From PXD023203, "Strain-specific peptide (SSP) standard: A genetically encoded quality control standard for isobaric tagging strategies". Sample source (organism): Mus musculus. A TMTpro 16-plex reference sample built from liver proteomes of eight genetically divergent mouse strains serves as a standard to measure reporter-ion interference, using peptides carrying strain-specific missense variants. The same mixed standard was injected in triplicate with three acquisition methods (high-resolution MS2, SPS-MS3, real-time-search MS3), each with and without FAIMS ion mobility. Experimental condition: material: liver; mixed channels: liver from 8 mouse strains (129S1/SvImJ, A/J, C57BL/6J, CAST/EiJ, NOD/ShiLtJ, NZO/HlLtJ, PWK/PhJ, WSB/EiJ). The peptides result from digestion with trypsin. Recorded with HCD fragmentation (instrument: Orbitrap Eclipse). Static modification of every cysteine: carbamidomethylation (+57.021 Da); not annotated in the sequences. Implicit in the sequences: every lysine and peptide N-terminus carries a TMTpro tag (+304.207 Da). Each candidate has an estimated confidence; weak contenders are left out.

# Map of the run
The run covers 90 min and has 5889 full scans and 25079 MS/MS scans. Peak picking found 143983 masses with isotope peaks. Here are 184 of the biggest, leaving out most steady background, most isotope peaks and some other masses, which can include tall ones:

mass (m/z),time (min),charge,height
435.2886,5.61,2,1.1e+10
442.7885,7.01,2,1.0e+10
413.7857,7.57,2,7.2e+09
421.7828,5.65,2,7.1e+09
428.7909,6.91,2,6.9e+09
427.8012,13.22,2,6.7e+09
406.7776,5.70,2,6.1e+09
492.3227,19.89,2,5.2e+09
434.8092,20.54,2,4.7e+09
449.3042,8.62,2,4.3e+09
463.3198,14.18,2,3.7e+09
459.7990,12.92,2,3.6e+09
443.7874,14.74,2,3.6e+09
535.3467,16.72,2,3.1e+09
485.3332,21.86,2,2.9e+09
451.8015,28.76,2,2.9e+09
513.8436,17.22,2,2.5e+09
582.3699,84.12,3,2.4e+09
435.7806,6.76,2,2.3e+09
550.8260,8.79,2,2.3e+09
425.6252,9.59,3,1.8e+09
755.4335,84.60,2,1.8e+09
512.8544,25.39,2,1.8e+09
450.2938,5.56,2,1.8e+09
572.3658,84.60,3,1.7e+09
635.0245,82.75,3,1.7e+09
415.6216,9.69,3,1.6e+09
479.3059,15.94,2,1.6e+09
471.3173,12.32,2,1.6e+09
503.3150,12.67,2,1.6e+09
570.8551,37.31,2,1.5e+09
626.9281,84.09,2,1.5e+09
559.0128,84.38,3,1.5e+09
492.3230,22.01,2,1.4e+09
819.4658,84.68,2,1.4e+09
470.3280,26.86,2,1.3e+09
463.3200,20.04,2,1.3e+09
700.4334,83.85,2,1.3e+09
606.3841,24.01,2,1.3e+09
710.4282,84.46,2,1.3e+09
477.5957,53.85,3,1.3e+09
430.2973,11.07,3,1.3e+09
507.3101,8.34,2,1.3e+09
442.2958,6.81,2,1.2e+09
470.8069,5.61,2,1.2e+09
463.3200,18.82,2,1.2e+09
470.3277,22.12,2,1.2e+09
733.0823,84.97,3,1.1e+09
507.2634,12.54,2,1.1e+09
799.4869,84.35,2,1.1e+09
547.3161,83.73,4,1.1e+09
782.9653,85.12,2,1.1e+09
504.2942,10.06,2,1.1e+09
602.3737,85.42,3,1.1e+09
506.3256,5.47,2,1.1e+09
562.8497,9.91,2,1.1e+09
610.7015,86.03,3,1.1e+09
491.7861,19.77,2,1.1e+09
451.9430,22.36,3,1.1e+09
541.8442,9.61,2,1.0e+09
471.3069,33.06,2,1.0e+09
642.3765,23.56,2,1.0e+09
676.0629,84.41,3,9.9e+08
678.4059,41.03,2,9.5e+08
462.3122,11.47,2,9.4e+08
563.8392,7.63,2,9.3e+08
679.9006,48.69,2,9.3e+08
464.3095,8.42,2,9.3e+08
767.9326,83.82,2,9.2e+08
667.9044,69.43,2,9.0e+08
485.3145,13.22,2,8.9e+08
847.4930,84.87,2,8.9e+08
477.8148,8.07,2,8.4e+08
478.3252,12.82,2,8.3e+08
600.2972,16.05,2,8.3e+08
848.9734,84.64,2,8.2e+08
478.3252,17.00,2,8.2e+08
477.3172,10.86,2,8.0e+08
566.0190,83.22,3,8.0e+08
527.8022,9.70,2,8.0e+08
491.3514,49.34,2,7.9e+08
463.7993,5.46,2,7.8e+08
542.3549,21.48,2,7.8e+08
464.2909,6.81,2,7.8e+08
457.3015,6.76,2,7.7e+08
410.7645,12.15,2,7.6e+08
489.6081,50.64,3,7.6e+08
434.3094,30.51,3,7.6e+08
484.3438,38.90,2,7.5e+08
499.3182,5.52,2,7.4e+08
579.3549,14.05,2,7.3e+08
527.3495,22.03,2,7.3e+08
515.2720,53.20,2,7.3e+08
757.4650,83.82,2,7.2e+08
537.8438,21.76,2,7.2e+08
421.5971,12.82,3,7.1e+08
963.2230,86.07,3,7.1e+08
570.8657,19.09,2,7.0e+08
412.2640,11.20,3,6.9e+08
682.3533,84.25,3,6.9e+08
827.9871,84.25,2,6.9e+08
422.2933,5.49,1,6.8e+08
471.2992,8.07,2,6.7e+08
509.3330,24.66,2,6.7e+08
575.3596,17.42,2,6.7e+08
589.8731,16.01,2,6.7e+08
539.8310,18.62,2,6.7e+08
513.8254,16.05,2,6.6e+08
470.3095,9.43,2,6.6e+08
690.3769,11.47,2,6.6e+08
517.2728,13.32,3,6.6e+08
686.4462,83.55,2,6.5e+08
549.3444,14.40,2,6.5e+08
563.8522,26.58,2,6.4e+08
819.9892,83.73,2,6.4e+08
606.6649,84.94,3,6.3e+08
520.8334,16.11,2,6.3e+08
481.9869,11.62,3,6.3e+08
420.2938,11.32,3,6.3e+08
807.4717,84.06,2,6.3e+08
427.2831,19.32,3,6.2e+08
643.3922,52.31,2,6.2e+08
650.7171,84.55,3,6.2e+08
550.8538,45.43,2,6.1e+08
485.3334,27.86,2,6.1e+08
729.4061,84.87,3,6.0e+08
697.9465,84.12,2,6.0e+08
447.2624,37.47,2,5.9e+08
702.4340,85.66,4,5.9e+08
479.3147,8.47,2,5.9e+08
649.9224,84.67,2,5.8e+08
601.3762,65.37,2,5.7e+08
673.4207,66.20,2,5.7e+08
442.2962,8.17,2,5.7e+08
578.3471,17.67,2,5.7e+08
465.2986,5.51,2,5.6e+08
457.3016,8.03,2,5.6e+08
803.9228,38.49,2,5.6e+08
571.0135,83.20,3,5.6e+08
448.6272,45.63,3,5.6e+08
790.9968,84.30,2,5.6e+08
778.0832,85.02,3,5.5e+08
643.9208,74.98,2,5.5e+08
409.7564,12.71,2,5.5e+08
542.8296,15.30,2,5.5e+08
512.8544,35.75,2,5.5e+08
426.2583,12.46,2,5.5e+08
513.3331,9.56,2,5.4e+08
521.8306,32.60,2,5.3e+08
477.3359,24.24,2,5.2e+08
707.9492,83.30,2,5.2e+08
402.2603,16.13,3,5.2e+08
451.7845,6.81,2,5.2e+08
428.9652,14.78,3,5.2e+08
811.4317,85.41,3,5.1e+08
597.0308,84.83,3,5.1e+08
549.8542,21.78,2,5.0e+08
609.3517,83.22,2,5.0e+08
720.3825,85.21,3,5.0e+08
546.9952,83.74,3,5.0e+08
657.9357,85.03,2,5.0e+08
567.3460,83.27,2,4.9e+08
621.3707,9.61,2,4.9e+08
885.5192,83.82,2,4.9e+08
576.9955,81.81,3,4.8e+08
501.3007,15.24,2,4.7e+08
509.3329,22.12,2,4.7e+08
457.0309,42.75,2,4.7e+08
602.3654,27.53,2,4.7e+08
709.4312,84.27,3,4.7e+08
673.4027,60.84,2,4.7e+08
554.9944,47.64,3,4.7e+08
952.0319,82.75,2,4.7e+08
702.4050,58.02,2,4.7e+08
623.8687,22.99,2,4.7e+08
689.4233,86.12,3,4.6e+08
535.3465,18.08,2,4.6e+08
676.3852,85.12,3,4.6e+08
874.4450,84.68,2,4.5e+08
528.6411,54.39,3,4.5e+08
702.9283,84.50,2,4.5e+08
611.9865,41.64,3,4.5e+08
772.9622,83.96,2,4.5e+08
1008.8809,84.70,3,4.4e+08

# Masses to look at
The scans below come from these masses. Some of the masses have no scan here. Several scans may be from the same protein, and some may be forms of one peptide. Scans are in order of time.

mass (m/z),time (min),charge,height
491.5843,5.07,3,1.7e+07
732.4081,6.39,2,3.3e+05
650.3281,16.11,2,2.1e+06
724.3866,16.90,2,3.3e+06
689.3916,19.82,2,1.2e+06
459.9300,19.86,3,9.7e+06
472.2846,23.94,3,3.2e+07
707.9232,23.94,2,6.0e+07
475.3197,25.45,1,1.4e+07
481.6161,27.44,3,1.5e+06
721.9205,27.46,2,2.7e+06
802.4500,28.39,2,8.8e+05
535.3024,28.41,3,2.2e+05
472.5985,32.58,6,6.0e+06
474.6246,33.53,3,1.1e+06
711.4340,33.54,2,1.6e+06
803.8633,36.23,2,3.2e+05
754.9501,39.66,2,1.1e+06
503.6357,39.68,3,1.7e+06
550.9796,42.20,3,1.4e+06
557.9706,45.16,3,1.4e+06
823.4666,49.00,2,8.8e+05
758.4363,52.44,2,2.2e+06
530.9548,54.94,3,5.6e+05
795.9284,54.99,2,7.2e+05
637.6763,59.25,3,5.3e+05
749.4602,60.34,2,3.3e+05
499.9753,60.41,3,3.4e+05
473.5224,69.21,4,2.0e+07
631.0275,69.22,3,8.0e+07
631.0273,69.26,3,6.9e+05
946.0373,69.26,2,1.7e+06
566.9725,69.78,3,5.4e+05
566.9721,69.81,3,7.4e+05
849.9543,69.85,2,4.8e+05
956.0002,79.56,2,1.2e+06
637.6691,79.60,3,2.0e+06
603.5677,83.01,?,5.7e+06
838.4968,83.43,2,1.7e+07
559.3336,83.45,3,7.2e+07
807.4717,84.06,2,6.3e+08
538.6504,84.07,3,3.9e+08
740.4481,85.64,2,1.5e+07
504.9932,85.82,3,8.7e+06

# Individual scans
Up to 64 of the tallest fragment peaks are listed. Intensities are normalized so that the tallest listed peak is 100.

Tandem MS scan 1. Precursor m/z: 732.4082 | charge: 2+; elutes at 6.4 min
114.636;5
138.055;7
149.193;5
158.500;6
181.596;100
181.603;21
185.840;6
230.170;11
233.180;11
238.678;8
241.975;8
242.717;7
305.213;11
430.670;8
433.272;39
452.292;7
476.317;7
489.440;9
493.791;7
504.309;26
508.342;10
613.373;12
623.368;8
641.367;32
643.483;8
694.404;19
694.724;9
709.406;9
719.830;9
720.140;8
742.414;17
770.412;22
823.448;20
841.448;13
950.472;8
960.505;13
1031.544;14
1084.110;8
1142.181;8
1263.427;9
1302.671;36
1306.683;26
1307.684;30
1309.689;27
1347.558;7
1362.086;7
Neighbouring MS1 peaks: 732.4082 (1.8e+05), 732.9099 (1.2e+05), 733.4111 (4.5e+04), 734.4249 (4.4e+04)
Suggested sequence: QAHEAS[+27.9949]GK
Est. probability: 90%
Source protein: Argininosuccinate lyase (Asl, Q91YI0)
Peak labels: 305.213 intact tag | 433.272 b1 | 476.317 a2 | 504.309 b2 | 508.342 y2 | 613.373 a3 | 623.368 y3 | 641.367 b3 | 694.404 y4 | 742.414 a4 | 770.412 b4 | 823.448 y5 | 841.448 b5 | 960.505 y6 | 1031.544 y7

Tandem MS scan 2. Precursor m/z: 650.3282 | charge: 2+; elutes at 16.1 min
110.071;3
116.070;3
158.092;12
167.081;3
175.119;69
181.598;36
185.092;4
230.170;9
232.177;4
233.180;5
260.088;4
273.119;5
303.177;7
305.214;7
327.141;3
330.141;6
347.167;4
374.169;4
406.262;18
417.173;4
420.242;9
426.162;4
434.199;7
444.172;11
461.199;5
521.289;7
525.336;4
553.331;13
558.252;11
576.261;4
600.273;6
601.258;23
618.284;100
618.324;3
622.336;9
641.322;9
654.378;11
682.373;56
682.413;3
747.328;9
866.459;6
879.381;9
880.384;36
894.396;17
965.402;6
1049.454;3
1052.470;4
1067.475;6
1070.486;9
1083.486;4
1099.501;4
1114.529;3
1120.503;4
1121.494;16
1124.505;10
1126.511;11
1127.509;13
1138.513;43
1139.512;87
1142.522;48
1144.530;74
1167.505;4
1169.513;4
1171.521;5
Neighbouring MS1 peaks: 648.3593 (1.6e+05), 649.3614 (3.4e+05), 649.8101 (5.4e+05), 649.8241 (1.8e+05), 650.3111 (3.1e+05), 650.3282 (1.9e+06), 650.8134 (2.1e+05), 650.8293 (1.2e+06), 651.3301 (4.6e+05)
Suggested sequence: TFEPSSGDR
Est. probability: 99%
Source protein: Gasdermin-D (Gsdmd, Q9D8T2)
Peak labels: 158.092 y1-NH3 | 167.081 PS-H2O internal | 175.119 y1 | 185.092 PS internal | 260.088 SGD internal | 273.119 y2-NH3 | 305.214 intact tag | 330.141 y3-NH3 | 347.167 y3 | 374.169 y7++ | 406.262 b1 | 417.173 y4-NH3 | 434.199 y4 | 444.172 PSSGD internal | 461.199 FEPS internal | 525.336 a2 | 553.331 b2 | 600.273 y6-H2O | 601.258 y6-NH3 | 618.284 y6 | 641.322 p-H2O++ | 654.378 a3 | 682.373 b3 | 747.328 y7 | 866.459 b5 | 894.396 y8

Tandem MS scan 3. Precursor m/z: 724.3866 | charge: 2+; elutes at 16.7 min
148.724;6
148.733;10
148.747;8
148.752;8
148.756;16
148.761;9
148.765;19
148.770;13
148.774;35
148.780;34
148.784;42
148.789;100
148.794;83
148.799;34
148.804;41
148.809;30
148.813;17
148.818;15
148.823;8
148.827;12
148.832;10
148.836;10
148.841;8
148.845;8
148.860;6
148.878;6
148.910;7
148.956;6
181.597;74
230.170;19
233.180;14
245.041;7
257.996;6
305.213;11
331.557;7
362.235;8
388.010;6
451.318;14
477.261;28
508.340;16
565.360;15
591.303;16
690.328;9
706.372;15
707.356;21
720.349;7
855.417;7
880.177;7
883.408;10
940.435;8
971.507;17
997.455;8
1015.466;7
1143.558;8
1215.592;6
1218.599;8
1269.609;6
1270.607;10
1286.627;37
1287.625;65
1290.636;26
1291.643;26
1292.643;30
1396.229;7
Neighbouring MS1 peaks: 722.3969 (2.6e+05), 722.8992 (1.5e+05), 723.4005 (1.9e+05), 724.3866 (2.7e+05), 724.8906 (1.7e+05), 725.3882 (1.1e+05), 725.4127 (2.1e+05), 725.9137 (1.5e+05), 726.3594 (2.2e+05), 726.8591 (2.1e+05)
Suggested sequence: GDNT[+27.9949]YGGK
Est. probability: 40%
Other possibilities: other (60%)
Source protein: Sterol carrier protein 2 (Scp2, P32020), if the peptide is right
Peak labels: 305.213 intact tag | 362.235 b1 | 451.318 y1 | 477.261 b2 | 508.340 y2 | 565.360 y3 | 591.303 b3 | 720.349 b4 | 855.417 a5 | 883.408 b5 | 940.435 b6 | 971.507 y6 | 997.455 b7

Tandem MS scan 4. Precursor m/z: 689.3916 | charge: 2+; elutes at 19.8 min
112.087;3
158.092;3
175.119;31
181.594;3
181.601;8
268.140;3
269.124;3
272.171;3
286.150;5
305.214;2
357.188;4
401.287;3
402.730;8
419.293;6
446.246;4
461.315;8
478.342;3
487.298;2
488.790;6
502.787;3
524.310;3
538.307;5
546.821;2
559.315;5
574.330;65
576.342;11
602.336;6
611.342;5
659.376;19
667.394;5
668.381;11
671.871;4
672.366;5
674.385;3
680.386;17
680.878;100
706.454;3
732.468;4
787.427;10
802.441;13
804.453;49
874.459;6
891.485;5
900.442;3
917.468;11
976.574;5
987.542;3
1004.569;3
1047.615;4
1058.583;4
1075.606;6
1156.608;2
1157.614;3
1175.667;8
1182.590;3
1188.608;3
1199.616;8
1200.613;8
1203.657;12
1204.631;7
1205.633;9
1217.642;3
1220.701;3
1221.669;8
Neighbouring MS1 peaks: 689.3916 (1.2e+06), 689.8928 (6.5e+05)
Suggested sequence: RDIDSLAQR
Est. probability: 99%
Source protein: Protein ERGIC-53 (Lman1, Q9D0F3)
Peak labels: 112.087 imm(R-NH3) | 158.092 y1-NH3 | 175.119 y1 | 286.150 y2-NH3 | 305.214 intact tag | 357.188 y3-NH3 | 402.730 b4++ | 446.246 b5++ | 461.315 b1 | 487.298 y4 | 502.787 b6++ | 538.307 b7++ | 559.315 b2-NH3 | 574.330 y5 | 576.342 b2 | 602.336 b8++ | 680.386 p-H2O++ | 680.878 p-NH3++ | 787.427 b4-NH3 | 802.441 y7 | 804.453 b4 | 874.459 b5-NH3 | 891.485 b5 | 900.442 y8-NH3 | 917.468 y8 | 976.574 a6 | 987.542 b6-NH3 | 1004.569 b6 | 1047.615 a7 | 1058.583 b7-NH3 | 1075.606 b7 | 1175.667 a8 | 1203.657 b8

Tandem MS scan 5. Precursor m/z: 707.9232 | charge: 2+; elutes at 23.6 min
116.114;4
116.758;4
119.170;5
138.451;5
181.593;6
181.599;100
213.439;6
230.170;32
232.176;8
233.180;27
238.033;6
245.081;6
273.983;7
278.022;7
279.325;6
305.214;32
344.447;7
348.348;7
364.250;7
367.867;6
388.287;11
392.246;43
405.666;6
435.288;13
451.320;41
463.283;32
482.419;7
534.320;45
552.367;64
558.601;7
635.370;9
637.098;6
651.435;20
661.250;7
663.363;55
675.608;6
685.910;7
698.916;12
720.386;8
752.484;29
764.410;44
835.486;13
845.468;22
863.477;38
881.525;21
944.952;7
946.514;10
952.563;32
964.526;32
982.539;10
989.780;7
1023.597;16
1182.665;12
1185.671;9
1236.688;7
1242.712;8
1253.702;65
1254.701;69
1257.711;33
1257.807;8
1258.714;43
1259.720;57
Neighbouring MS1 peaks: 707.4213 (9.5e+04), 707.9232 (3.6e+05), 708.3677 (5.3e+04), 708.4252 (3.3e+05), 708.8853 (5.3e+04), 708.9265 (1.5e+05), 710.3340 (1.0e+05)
Suggested sequence: SAAETVTK
Est. probability: 99%
Source protein: 10 kDa heat shock protein, mitochondrial (Hspe1, Q64433)
Peak labels: 305.214 intact tag | 364.250 a1 | 392.246 b1 | 435.288 a2 | 451.320 y1 | 463.283 b2 | 534.320 b3 | 552.367 y2 | 635.370 a4 | 651.435 y3 | 663.363 b4 | 698.916 p-H2O++ | 752.484 y4 | 764.410 b5 | 835.486 a6 | 845.468 b6-H2O | 863.477 b6 | 881.525 y5 | 946.514 b7-H2O | 952.563 y6 | 964.526 b7 | 1023.597 y7

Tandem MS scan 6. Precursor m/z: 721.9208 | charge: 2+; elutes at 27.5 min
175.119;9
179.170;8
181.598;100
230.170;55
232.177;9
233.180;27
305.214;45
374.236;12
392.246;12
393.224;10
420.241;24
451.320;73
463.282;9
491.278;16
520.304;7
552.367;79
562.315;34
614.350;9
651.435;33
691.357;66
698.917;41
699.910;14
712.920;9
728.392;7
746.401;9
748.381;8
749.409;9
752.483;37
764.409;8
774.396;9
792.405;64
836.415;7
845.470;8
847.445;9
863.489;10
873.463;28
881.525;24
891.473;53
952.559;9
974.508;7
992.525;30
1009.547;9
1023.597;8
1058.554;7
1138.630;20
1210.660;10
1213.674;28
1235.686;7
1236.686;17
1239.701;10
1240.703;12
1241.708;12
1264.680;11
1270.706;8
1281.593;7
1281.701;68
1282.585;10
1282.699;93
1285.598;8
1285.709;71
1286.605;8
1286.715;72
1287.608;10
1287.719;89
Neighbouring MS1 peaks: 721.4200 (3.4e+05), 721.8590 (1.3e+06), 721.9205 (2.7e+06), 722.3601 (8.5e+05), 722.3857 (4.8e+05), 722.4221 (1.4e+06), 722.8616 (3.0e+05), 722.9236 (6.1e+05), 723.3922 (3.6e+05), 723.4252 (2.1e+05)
Against scan 5, the neutral mass is about 28.00 Da heavier. The peaks in common include that scan's y1, y2, y3, y4, y5, y6 and y7. Moved by the same mass: that scan's b1 to 420.241, b2 to 491.278, b3 to 562.315, b4 to 691.357, b5 to 792.405.
Suggested sequence: S[+27.9949]AAETVTK
Est. probability: 85%
Other possibilities: other (15%)
Source protein: 10 kDa heat shock protein, mitochondrial (Hspe1, Q64433)
Peak labels: 305.214 intact tag | 392.246 a1 | 420.241 b1 | 451.320 y1 | 463.282 a2 | 491.278 b2 | 552.367 y2 | 562.315 b3 | 651.435 y3 | 691.357 b4 | 712.920 p-H2O++ | 752.483 y4 | 764.409 a5 | 774.396 b5-H2O | 792.405 b5 | 863.489 a6 | 873.463 b6-H2O | 881.525 y5 | 891.473 b6 | 952.559 y6 | 974.508 b7-H2O | 992.525 b7 | 1023.597 y7

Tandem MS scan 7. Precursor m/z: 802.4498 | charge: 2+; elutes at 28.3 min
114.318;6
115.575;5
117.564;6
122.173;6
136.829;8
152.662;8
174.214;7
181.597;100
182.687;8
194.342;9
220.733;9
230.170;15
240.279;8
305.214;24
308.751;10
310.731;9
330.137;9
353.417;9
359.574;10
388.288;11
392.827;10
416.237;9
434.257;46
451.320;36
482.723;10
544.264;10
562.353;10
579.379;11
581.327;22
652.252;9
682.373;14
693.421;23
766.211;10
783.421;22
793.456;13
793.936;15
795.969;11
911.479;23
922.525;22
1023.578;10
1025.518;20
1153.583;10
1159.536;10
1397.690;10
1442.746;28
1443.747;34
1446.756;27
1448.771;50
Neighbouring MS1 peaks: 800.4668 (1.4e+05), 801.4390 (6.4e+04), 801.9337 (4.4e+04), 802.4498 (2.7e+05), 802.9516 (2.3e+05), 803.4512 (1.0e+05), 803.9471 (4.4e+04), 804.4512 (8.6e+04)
Suggested sequence: EFTTQNQK
Est. probability: 99%
Source protein: LIM domain and actin-binding protein 1 (Lima1, Q9ERG0)
Peak labels: 305.214 intact tag | 434.257 b1 | 451.320 y1 | 562.353 y2-NH3 | 579.379 y2 | 581.327 b2 | 682.373 b3 | 693.421 y3 | 783.421 b4 | 793.936 p-NH3++ | 911.479 b5 | 922.525 y5 | 1023.578 y6 | 1025.518 b6 | 1153.583 b7

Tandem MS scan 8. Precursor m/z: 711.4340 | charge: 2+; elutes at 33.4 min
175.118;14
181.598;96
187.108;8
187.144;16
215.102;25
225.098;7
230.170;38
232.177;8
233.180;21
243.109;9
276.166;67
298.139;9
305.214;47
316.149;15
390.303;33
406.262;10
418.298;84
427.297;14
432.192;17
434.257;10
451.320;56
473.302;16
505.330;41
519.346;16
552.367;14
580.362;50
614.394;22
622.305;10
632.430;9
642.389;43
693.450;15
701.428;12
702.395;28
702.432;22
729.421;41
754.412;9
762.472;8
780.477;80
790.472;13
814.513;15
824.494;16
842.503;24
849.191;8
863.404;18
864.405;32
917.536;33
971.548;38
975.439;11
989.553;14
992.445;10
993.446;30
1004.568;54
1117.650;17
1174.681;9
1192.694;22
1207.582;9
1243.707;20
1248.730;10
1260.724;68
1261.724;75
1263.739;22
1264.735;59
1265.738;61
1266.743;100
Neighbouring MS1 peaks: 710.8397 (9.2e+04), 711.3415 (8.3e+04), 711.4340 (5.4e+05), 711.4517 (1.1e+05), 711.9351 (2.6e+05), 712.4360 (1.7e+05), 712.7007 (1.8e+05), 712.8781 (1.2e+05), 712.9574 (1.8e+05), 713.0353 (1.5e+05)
Suggested sequence: LSHSIEK
Est. probability: 99%
Source protein: Retinol dehydrogenase 7 (Rdh7, O88451)
Peak labels: 305.214 intact tag | 390.303 a1 | 418.298 b1 | 451.320 y1 | 505.330 b2 | 580.362 y2 | 614.394 a3 | 642.389 b3 | 693.450 y3 | 701.428 a4 | 702.432 p-H2O++ | 729.421 b4 | 762.472 y4-H2O | 780.477 y4 | 814.513 a5 | 824.494 b5-H2O | 842.503 b5 | 917.536 y5 | 971.548 b6 | 1004.568 y6

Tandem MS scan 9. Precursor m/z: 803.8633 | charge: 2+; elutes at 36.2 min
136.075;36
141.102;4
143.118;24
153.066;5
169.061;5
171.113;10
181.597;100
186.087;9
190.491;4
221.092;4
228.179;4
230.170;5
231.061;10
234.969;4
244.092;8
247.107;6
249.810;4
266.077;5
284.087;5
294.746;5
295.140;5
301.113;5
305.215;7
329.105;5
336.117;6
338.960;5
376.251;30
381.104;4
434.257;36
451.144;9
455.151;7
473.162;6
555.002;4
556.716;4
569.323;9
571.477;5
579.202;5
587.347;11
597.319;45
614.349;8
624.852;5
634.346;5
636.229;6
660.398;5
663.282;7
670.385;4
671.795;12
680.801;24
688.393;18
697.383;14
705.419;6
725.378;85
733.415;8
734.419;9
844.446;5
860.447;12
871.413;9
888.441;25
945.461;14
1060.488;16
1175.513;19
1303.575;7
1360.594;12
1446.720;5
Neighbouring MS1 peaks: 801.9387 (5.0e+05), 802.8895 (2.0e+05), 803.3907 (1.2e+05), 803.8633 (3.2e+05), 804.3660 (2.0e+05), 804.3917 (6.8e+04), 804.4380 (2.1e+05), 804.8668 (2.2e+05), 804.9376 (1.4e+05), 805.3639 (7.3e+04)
Suggested sequence: EYQYGDDQGID
Est. probability: 99%
Source protein: Calponin-3 (Cnn3, Q9DAW9)
Peak labels: 136.075 imm(Y) | 143.118 GI-CO internal | 171.113 GI internal | 186.087 QG internal | 221.092 YG internal | 231.061 DD internal | 244.092 DQ internal | 301.113 DQG internal | 305.215 intact tag | 336.117 YGD internal | 434.257 b1 | 451.144 YGDD internal | 569.323 a2 | 597.319 b2 | 697.383 a3 | 725.378 b3 | 860.447 a4 | 871.413 b4-NH3 | 888.441 b4 | 945.461 b5 | 1060.488 b6 | 1175.513 b7 | 1303.575 b8 | 1360.594 b9

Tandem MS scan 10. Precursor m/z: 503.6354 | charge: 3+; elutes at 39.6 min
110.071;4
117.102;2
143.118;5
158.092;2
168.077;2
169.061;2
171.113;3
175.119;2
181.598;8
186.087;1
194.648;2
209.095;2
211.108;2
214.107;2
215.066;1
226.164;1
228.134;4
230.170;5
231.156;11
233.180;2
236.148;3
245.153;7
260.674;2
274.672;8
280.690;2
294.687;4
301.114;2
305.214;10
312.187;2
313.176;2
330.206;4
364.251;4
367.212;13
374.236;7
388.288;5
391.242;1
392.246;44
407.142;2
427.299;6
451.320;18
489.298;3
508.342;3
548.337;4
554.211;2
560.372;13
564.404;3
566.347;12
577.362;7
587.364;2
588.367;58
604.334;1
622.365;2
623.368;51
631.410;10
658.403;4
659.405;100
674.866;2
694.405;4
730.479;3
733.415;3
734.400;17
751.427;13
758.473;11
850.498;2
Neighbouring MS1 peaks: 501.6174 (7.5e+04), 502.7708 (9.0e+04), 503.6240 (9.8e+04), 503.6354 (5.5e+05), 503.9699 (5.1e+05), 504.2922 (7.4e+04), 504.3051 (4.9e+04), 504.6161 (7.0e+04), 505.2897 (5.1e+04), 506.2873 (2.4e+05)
Suggested sequence: SPVAVQGS[+27.9949]K
Est. probability: 90%
Source protein: Delta(3,5)-Delta(2,4)-dienoyl-CoA isomerase, mitochondrial (Ech1, O35459)
Peak labels: 143.118 VA-CO internal | 158.092 QG-CO internal | 171.113 VA internal | 186.087 QG internal | 226.164 y1++ | 228.134 VQ internal | 274.672 y2-H2O++ | 301.114 QGS[+27.9949] internal | 305.214 intact tag | 312.187 y3++ | 364.251 a1 | 367.212 y4-H2O++ | 392.246 b1 | 451.320 y1 | 489.298 b2 | 548.337 y2-H2O | 560.372 a3 | 566.347 y2 | 588.367 b3 | 623.368 y3 | 631.410 a4 | 659.405 b4 | 730.479 a5 | 733.415 y4-H2O | 734.400 y4-NH3 | 751.427 y4 | 758.473 b5 | 850.498 y5

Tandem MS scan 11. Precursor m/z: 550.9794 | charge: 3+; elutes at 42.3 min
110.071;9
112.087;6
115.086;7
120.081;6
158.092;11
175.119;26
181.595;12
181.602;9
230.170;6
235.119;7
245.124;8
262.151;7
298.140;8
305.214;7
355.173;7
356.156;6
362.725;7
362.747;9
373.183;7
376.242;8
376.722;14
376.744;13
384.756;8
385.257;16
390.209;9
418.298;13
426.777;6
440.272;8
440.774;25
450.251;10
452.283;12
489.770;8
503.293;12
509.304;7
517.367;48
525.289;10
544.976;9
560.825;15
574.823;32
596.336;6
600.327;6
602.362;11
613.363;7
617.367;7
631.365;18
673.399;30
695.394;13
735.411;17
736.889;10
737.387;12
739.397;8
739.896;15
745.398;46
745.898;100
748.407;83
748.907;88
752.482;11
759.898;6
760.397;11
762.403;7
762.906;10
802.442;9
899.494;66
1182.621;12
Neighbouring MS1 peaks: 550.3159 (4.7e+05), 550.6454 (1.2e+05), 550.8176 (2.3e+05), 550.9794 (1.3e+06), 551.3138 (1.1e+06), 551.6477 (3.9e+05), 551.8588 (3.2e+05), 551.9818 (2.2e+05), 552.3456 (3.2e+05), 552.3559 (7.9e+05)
Suggested sequence: FGSRPEAVIQSR
Est. probability: 99%
Source protein: LIM domain and actin-binding protein 1 (Lima1, Q9ERG0)
Peak labels: 112.087 imm(R-NH3) | 120.081 imm(F) | 158.092 y1-NH3 | 175.119 y1 | 245.124 y2-NH3 | 262.151 y2 | 298.140 PEA internal | 305.214 intact tag | 373.183 y3-NH3 | 376.722 b4++ | 390.209 y3 | 450.251 y8++ | 452.283 b1 | 489.770 b6++ | 503.293 y4 | 509.304 b2 | 525.289 b7++ | 544.976 p-H2O+++ | 574.823 b8++ | 596.336 b3 | 600.327 y11++ | 602.362 y5 | 631.365 b9++ | 673.399 y6 | 695.394 b10++ | 735.411 b4-NH3 | 802.442 y7 | 899.494 y8 | 1182.621 y11-NH3

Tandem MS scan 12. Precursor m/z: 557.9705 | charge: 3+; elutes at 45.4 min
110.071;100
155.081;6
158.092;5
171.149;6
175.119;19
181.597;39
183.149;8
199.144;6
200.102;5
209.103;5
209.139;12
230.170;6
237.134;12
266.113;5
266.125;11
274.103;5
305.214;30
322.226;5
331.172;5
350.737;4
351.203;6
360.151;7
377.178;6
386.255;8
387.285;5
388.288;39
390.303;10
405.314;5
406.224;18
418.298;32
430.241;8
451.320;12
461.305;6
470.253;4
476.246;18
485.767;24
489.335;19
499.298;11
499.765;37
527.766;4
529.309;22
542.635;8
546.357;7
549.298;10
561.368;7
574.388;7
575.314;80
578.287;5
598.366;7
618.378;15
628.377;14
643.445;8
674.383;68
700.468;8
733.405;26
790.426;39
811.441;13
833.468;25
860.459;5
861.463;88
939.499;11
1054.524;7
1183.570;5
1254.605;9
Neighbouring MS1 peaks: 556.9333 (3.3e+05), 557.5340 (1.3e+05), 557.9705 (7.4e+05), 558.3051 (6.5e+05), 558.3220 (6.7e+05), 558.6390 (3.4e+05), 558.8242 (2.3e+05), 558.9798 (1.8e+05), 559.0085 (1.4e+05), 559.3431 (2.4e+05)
Suggested sequence: LAEDGAHVVVS[+27.9949]SR
Est. probability: 45%
Other possibilities: LAEDGAHVVVSS[+27.9949]R (45%)
Source protein: Dehydrogenase/reductase SDR family member 4 (Dhrs4, Q99LB2)
Peak labels, assuming the first: 110.071 imm(H) | 158.092 y1-NH3 | 171.149 VV-CO internal | 175.119 y1 | 199.144 VV internal | 209.103 AH internal | 209.139 HV-CO internal | 237.134 HV internal | 266.125 GAH internal | 305.214 intact tag | 360.151 y3-NH3 | 377.178 y3 | 390.303 a1 | 406.224 y7++ | 418.298 b1 | 470.253 y9++ | 476.246 y4 | 489.335 b2 | 499.765 b7++ | 527.766 y10++ | 549.298 b8++ | 575.314 y5 | 618.378 b3 | 674.383 y6 | 733.405 b4 | 790.426 b5 | 811.441 y7 | 833.468 a6 | 861.463 b6 | 939.499 y9 | 1054.524 y10 | 1183.570 y11 | 1254.605 y12

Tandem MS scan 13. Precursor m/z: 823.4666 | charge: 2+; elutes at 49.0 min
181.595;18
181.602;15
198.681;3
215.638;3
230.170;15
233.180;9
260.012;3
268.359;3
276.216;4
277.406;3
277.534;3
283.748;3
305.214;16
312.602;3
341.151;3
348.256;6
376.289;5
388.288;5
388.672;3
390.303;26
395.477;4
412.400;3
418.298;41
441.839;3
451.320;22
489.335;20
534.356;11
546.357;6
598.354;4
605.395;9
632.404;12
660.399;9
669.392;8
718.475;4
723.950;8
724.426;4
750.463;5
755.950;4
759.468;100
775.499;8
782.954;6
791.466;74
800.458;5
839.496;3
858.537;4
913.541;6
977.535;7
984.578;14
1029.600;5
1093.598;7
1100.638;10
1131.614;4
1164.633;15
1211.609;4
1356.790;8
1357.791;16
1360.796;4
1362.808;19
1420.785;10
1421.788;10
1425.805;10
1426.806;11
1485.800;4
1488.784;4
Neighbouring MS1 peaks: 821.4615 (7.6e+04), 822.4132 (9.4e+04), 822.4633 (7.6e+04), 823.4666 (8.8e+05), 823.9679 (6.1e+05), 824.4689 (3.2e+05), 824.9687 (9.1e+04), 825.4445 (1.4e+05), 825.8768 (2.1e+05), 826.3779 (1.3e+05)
Suggested sequence: IAGNM[+15.9949]GLAM[+15.9949]K
Est. probability: 99%
Source protein: Sterol carrier protein 2 (Scp2, P32020)
Peak labels: 305.214 intact tag | 390.303 a1 | 418.298 b1 | 451.320 y1 | 489.335 b2 | 534.356 y2-CH4SO | 546.357 b3 | 598.354 y2 | 605.395 y3-CH4SO | 632.404 a4 | 660.399 b4 | 669.392 y3 | 718.475 y4-CH4SO | 775.499 y5-CH4SO | 791.466 p-CH4SO++ | 800.458 b6-CH4SO | 839.496 y5 | 913.541 b7-CH4SO | 977.535 b7 | 984.578 b8-CH4SO | 1093.598 y8-CH4SO | 1131.614 b9-CH4SO | 1164.633 y9-CH4SO | 1211.609 y9-NH3

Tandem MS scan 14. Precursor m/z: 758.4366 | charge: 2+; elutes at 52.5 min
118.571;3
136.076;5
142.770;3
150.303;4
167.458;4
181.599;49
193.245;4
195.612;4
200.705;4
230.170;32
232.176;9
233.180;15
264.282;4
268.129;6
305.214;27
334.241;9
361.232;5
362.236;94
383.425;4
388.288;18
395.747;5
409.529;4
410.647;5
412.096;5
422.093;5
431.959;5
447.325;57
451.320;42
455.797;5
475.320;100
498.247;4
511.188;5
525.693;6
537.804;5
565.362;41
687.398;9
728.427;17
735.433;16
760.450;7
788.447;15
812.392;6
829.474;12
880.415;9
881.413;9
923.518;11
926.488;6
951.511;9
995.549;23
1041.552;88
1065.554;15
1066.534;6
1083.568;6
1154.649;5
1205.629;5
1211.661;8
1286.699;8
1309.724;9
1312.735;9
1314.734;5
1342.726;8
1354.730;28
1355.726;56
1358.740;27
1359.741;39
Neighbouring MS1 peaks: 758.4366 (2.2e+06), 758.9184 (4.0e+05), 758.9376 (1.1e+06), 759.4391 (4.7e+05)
Suggested sequence: GLPS[+27.9949]TYNK
Est. probability: 90%
Source protein: Argininosuccinate lyase (Asl, Q91YI0)
Peak labels: 136.076 imm(Y) | 305.214 intact tag | 334.241 a1 | 362.236 b1 | 447.325 a2 | 451.320 y1 | 475.320 b2 | 565.362 y2 | 687.398 b4 | 728.427 y3 | 760.450 a5 | 788.447 b5 | 829.474 y4 | 923.518 a6 | 926.488 y5-H2O | 951.511 b6 | 1041.552 y6 | 1065.554 b7

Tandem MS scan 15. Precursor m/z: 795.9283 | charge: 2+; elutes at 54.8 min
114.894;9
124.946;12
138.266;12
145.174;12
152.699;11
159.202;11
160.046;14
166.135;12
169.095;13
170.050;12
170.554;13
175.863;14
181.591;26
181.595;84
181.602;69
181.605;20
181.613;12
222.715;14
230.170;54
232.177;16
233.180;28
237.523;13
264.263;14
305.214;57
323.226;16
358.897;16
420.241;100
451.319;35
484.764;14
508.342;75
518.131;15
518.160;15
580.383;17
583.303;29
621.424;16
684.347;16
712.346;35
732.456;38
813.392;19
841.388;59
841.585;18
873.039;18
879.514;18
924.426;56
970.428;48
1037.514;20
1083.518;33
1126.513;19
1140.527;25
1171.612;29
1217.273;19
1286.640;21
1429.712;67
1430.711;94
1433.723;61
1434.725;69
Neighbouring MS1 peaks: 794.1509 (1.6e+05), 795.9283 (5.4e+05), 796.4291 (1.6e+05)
Suggested sequence: DYEET[+27.9949]IGK
Est. probability: 90%
Source protein: Alpha-aminoadipic semialdehyde dehydrogenase (Aldh7a1, Q9DBF1)
Peak labels: 305.214 intact tag | 420.241 b1 | 451.319 y1 | 508.342 y2 | 583.303 b2 | 621.424 y3 | 684.347 a3 | 712.346 b3 | 732.456 y4-H2O | 813.392 a4 | 841.388 b4 | 879.514 y5 | 970.428 b5 | 1083.518 b6 | 1140.527 b7 | 1171.612 y7

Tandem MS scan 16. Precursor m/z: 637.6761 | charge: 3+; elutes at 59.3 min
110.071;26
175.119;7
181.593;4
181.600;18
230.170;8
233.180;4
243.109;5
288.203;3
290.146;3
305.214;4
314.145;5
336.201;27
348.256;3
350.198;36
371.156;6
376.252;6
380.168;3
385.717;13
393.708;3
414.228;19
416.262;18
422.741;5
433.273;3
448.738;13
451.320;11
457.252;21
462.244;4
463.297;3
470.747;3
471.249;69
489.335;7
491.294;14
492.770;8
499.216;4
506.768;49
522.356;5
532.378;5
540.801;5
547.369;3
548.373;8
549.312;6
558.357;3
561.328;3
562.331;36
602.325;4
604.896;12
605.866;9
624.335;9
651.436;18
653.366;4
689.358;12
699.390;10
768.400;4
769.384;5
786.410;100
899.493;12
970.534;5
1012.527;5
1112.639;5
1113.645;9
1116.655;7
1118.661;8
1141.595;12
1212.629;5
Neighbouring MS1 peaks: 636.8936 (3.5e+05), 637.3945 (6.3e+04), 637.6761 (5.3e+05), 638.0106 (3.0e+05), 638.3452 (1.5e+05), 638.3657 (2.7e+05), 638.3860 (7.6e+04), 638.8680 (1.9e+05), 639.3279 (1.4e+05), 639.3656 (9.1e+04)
Suggested sequence: WAHAGNAIPSADQIR
Est. probability: 99%
Source protein: Protein ERGIC-53 (Lman1, Q9D0F3)
Peak labels: 110.071 imm(H) | 175.119 y1 | 243.109 AGN internal | 288.203 y2 | 305.214 intact tag | 314.145 AGNA internal | 350.198 b3++ | 371.156 PSAD internal | 380.168 HAGN internal | 385.717 b4++ | 393.708 y7++ | 414.228 b5++ | 416.262 y3 | 462.244 b6-H2O++ | 463.297 a1 | 471.249 b6++ | 491.294 b1 | 499.216 PSADQ internal | 506.768 b7++ | 562.331 b2 | 602.325 y5 | 689.358 y6 | 699.390 b3 | 768.400 y7-H2O | 769.384 y7-NH3 | 786.410 y7 | 899.493 y8 | 970.534 y9 | 1012.527 b7 | 1141.595 y11 | 1212.629 y12

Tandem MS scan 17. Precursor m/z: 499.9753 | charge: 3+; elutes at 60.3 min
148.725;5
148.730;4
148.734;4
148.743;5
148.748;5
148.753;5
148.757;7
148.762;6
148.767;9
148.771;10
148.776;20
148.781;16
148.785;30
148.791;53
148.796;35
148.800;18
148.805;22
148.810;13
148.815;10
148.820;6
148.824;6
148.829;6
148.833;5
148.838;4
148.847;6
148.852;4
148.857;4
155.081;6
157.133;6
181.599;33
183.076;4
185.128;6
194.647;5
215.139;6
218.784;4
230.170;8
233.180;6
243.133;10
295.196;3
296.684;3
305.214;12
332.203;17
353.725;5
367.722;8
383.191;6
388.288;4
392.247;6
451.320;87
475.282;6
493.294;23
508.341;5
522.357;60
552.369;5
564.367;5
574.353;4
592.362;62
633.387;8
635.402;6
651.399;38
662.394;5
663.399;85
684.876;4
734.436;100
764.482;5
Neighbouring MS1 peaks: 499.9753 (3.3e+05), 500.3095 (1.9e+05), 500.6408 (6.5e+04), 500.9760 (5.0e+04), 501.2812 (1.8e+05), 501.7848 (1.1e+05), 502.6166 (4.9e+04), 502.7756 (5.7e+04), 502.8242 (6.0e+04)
Suggested sequence: STVAALEAK
Est. probability: 99%
Source protein: Myosin-11 (Myh11, O08638)
Peak labels: 157.133 AL-CO internal | 185.128 AL internal | 215.139 LE-CO internal | 243.133 LE internal | 305.214 intact tag | 392.247 b1 | 451.320 y1 | 475.282 b2-H2O | 493.294 b2 | 522.357 y2 | 564.367 a3 | 574.353 b3-H2O | 592.362 b3 | 633.387 y3-H2O | 635.402 a4 | 651.399 y3 | 663.399 b4 | 734.436 b5 | 764.482 y4

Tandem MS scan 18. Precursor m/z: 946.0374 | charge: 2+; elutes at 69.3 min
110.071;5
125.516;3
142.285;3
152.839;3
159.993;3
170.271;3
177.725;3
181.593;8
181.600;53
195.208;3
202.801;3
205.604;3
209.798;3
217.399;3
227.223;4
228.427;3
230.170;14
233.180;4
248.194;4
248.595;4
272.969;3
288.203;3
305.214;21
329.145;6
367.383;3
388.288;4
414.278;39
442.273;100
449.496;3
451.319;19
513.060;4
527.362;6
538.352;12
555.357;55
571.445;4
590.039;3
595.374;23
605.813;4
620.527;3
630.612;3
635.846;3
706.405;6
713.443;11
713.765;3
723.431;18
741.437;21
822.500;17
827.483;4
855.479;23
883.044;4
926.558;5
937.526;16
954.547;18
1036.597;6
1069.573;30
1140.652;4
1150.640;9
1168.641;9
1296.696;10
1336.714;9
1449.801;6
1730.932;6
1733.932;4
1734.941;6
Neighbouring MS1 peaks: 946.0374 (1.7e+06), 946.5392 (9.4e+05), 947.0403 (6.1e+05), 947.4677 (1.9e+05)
Suggested sequence: HLWNVDVQGSK
Est. probability: 99%
Source protein: Argininosuccinate lyase (Asl, Q91YI0)
Peak labels: 110.071 imm(H) | 305.214 intact tag | 329.145 NVD internal | 414.278 a1 | 442.273 b1 | 451.319 y1 | 527.362 a2 | 538.352 y2 | 555.357 b2 | 595.374 y3 | 706.405 y4-NH3 | 713.443 a3 | 723.431 y4 | 741.437 b3 | 822.500 y5 | 827.483 a4 | 855.479 b4 | 926.558 a5 | 937.526 y6 | 954.547 b5 | 1036.597 y7 | 1069.573 b6 | 1140.652 a7 | 1150.640 y8 | 1168.641 b7 | 1296.696 b8 | 1336.714 y9 | 1449.801 y10

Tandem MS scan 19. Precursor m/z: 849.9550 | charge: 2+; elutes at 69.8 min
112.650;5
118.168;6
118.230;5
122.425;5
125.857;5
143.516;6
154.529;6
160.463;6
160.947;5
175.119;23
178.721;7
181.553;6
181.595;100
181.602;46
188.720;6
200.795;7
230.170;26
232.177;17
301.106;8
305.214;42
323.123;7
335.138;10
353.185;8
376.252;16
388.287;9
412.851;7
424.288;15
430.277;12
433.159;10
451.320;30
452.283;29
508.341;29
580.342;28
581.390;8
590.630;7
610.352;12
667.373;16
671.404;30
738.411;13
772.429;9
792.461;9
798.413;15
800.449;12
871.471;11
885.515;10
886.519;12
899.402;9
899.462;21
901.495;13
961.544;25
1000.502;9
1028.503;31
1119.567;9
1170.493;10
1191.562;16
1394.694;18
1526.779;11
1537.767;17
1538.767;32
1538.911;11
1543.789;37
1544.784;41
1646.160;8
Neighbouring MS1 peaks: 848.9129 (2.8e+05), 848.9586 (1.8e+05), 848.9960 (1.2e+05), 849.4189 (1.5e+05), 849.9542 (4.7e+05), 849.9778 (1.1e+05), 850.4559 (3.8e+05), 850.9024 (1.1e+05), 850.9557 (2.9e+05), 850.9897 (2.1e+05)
Suggested sequence: FQSMTEYGK
Est. probability: 99%
Source protein: Apolipoprotein A-II (Apoa2, A7YL62)
Peak labels: 305.214 intact tag | 424.288 a1 | 451.320 y1 | 452.283 b1 | 508.341 y2 | 580.342 b2 | 667.373 b3 | 671.404 y3 | 798.413 b4 | 800.449 y4 | 871.471 a5 | 899.462 b5 | 901.495 y5 | 1000.502 a6 | 1028.503 b6 | 1119.567 y7 | 1191.562 b7

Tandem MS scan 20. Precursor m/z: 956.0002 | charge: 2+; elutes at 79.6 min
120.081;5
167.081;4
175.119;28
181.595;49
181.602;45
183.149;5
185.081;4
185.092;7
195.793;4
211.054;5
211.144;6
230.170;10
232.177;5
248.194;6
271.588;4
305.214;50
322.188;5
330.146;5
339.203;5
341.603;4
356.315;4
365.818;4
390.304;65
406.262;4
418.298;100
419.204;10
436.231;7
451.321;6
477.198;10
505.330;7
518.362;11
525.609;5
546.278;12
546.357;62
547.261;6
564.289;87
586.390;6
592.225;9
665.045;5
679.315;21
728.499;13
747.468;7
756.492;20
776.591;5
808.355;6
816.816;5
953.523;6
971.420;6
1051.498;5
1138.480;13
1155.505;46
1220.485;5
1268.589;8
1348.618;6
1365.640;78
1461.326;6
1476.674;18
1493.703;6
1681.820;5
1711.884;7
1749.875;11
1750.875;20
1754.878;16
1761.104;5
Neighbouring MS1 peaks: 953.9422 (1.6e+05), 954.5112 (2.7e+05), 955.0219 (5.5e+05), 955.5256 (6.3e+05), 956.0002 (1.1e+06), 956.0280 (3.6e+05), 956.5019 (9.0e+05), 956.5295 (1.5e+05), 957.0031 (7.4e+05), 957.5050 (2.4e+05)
Suggested sequence: IQPLPSYEDQNFR
Est. probability: 99%
Source protein: Hydroxylysine kinase (Hykk, Q5U5V2)
Peak labels: 120.081 imm(F) | 167.081 PS-H2O internal | 175.119 y1 | 183.149 PL-CO internal | 185.092 PS internal | 211.144 PL internal | 305.214 intact tag | 322.188 y2 | 339.203 QPL internal | 390.304 a1 | 418.298 b1 | 419.204 y3-NH3 | 436.231 y3 | 477.198 PSYE internal | 518.362 a2 | 546.278 y4-H2O | 546.357 b2 | 547.261 y4-NH3 | 564.289 y4 | 592.225 PSYED internal | 679.315 y5 | 728.499 a4 | 756.492 b4 | 808.355 y6 | 971.420 y7 | 1138.480 y9-NH3 | 1155.505 y9 | 1268.589 y10 | 1348.618 y11-NH3 | 1365.640 y11 | 1476.674 y12-NH3 | 1493.703 y12

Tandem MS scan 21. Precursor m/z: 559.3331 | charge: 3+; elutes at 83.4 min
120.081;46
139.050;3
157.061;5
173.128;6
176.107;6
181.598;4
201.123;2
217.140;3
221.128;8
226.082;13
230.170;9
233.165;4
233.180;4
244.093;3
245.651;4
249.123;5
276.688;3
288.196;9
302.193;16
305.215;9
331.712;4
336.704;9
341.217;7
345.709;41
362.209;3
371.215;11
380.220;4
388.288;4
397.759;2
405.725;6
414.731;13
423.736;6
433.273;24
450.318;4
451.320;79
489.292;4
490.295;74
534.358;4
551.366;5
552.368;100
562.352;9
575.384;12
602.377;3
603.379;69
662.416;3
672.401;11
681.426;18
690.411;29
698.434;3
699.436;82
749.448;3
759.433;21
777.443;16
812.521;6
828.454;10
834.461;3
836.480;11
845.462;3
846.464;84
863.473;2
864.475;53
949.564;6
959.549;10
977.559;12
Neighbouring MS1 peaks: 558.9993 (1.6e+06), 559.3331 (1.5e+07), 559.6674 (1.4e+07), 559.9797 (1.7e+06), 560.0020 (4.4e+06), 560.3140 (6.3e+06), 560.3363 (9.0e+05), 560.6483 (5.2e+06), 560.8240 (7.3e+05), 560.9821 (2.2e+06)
Suggested sequence: QGLSSSIFTK
Est. probability: 99%
Source protein: Alpha-aminoadipic semialdehyde dehydrogenase (Aldh7a1, Q9DBF1)
Peak labels: 120.081 imm(F) | 173.128 LS-CO internal | 201.123 LS internal | 221.128 FT-CO internal | 249.123 FT internal | 276.688 y2++ | 305.215 intact tag | 341.217 y3-H2O++ | 362.209 IFT internal | 397.759 y4-H2O++ | 433.273 b1 | 451.320 y1 | 490.295 b2 | 534.358 y2-H2O | 552.368 y2 | 575.384 a3 | 603.379 b3 | 662.416 a4 | 672.401 b4-H2O | 681.426 y3-H2O | 690.411 b4 | 699.436 y3 | 749.448 a5 | 759.433 b5-H2O | 777.443 b5 | 812.521 y4 | 836.480 a6 | 846.464 b6-H2O | 864.475 b6 | 949.564 a7 | 959.549 b7-H2O | 977.559 b7

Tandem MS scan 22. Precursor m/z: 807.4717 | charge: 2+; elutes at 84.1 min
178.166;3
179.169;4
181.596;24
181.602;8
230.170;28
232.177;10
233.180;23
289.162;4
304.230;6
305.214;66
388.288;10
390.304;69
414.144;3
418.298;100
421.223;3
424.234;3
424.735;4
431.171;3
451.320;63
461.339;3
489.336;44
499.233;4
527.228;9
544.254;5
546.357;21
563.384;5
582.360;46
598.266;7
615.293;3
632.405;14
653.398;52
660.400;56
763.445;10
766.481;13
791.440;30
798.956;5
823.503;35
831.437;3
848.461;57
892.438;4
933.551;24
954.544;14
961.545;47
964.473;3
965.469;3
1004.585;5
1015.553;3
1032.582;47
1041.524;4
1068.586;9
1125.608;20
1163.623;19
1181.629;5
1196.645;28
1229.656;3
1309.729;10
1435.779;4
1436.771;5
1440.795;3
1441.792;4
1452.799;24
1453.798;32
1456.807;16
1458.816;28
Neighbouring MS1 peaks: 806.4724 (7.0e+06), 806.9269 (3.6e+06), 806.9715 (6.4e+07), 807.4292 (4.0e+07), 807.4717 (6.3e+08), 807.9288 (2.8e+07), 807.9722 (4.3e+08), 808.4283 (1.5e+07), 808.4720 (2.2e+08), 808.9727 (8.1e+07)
Against scan 13, this peptide measures about 31.99 Da lighter. Shared peaks include scan 13's b1, b2, b3, b4 and y1.
Suggested sequence: IAGNMGLAMK
Est. probability: 99%
Source protein: Sterol carrier protein 2 (Scp2, P32020)
Peak labels: 305.214 intact tag | 390.304 a1 | 418.298 b1 | 451.320 y1 | 461.339 a2 | 489.336 b2 | 546.357 b3 | 582.360 y2 | 632.405 a4 | 653.398 y3 | 660.400 b4 | 763.445 a5 | 766.481 y4 | 791.440 b5 | 798.956 p-NH3++ | 823.503 y5 | 831.437 b6-NH3 | 848.461 b6 | 933.551 a7 | 954.544 y6 | 961.545 b7 | 1004.585 a8 | 1015.553 b8-NH3 | 1032.582 b8 | 1068.586 y7 | 1125.608 y8 | 1163.623 b9 | 1196.645 y9

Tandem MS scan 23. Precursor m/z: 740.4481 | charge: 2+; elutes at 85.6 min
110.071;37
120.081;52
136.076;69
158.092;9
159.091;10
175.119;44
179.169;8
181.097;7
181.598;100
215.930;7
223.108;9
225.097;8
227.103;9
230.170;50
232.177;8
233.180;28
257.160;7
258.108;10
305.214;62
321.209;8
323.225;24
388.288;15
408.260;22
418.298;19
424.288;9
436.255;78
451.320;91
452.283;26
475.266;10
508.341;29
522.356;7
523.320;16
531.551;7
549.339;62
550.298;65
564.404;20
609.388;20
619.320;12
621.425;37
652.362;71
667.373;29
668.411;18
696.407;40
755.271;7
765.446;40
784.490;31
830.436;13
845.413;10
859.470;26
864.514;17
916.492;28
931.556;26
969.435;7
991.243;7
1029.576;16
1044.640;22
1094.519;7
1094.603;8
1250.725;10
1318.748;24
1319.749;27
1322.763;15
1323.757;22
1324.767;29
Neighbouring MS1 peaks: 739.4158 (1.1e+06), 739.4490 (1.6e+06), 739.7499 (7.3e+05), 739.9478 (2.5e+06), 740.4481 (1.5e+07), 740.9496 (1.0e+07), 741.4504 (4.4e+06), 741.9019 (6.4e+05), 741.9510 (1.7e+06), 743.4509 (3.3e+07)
Suggested sequence: MLFYGLK
Est. probability: 99%
Source protein: Long-chain fatty acid transport protein 5 (Slc27a5, Q4LDG0)
Peak labels: 120.081 imm(F) | 136.076 imm(Y) | 305.214 intact tag | 408.260 a1 | 436.255 b1 | 451.320 y1 | 549.339 b2 | 564.404 y2 | 621.425 y3 | 668.411 a3 | 696.407 b3 | 784.490 y4 | 859.470 b4 | 916.492 b5 | 931.556 y5 | 1029.576 b6 | 1044.640 y6

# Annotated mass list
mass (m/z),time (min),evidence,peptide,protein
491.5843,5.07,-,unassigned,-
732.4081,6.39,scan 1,QAHEAS[+27.9949]GK,Asl
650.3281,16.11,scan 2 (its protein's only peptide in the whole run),TFEPSSGDR,Gsdmd (rests on one peptide)
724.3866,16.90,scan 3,GDNT[+27.9949]YGGK (only a guess),"Scp2, if the peptide is right"
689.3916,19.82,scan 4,RDIDSLAQR,Lman1
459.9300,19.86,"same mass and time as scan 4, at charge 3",RDIDSLAQR,Lman1
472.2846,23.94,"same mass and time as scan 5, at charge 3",SAAETVTK,Hspe1
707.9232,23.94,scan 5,SAAETVTK,Hspe1
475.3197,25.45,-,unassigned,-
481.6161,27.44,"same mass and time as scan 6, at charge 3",S[+27.9949]AAETVTK,Hspe1
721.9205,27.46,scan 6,S[+27.9949]AAETVTK,Hspe1
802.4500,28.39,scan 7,EFTTQNQK,Lima1
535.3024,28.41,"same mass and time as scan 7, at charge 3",EFTTQNQK,Lima1
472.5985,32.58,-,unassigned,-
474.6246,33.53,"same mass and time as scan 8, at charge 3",LSHSIEK,Rdh7
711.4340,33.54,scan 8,LSHSIEK,Rdh7
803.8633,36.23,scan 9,EYQYGDDQGID,Cnn3
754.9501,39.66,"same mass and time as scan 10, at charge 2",SPVAVQGS[+27.9949]K,Ech1
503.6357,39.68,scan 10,SPVAVQGS[+27.9949]K,Ech1
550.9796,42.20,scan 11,FGSRPEAVIQSR,Lima1
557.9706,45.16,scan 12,LAEDGAHVVVS[+27.9949]SR (site uncertain),Dhrs4
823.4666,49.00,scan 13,IAGNM[+15.9949]GLAM[+15.9949]K,Scp2
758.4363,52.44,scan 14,GLPS[+27.9949]TYNK,Asl
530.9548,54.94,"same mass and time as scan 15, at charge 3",DYEET[+27.9949]IGK,Aldh7a1
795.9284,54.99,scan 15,DYEET[+27.9949]IGK,Aldh7a1
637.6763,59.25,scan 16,WAHAGNAIPSADQIR,Lman1
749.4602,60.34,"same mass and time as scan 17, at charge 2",STVAALEAK,Myh11
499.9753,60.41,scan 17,STVAALEAK,Myh11
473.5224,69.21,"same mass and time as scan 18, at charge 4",HLWNVDVQGSK,Asl
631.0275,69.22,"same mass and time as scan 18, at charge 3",HLWNVDVQGSK,Asl
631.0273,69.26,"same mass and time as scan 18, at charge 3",HLWNVDVQGSK,Asl
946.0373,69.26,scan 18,HLWNVDVQGSK,Asl
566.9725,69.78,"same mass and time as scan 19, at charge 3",FQSMTEYGK,Apoa2
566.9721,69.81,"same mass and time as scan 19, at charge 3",FQSMTEYGK,Apoa2
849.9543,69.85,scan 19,FQSMTEYGK,Apoa2
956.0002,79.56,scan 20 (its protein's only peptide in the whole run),IQPLPSYEDQNFR,Hykk (rests on one peptide)
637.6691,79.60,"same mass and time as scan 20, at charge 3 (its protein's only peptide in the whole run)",IQPLPSYEDQNFR,Hykk (rests on one peptide)
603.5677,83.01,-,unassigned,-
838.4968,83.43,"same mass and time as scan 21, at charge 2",QGLSSSIFTK,Aldh7a1
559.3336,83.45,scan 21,QGLSSSIFTK,Aldh7a1
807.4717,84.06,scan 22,IAGNMGLAMK,Scp2
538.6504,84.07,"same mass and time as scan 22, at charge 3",IAGNMGLAMK,Scp2
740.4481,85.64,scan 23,MLFYGLK,Slc27a5
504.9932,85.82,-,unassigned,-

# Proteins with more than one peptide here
- Scans 1, 14 and 18: 3 peptides of Argininosuccinate lyase (Asl, Q91YI0). These scans cover residues 33-43, 316-323 and 386-393 of its 464 residues.
- Scans 4 and 16: 2 peptides of Protein ERGIC-53 (Lman1, Q9D0F3). These scans cover residues 75-89 and 455-463 of its 517 residues.
- Scans 7 and 11: 2 peptides of LIM domain and actin-binding protein 1 (Lima1, Q9ERG0). These scans cover residues 130-141 and 712-719 of its 753 residues.
- Scans 15 and 21: 2 peptides of Alpha-aminoadipic semialdehyde dehydrogenase (Aldh7a1, Q9DBF1). These scans cover residues 87-94 and 453-462 of its 539 residues.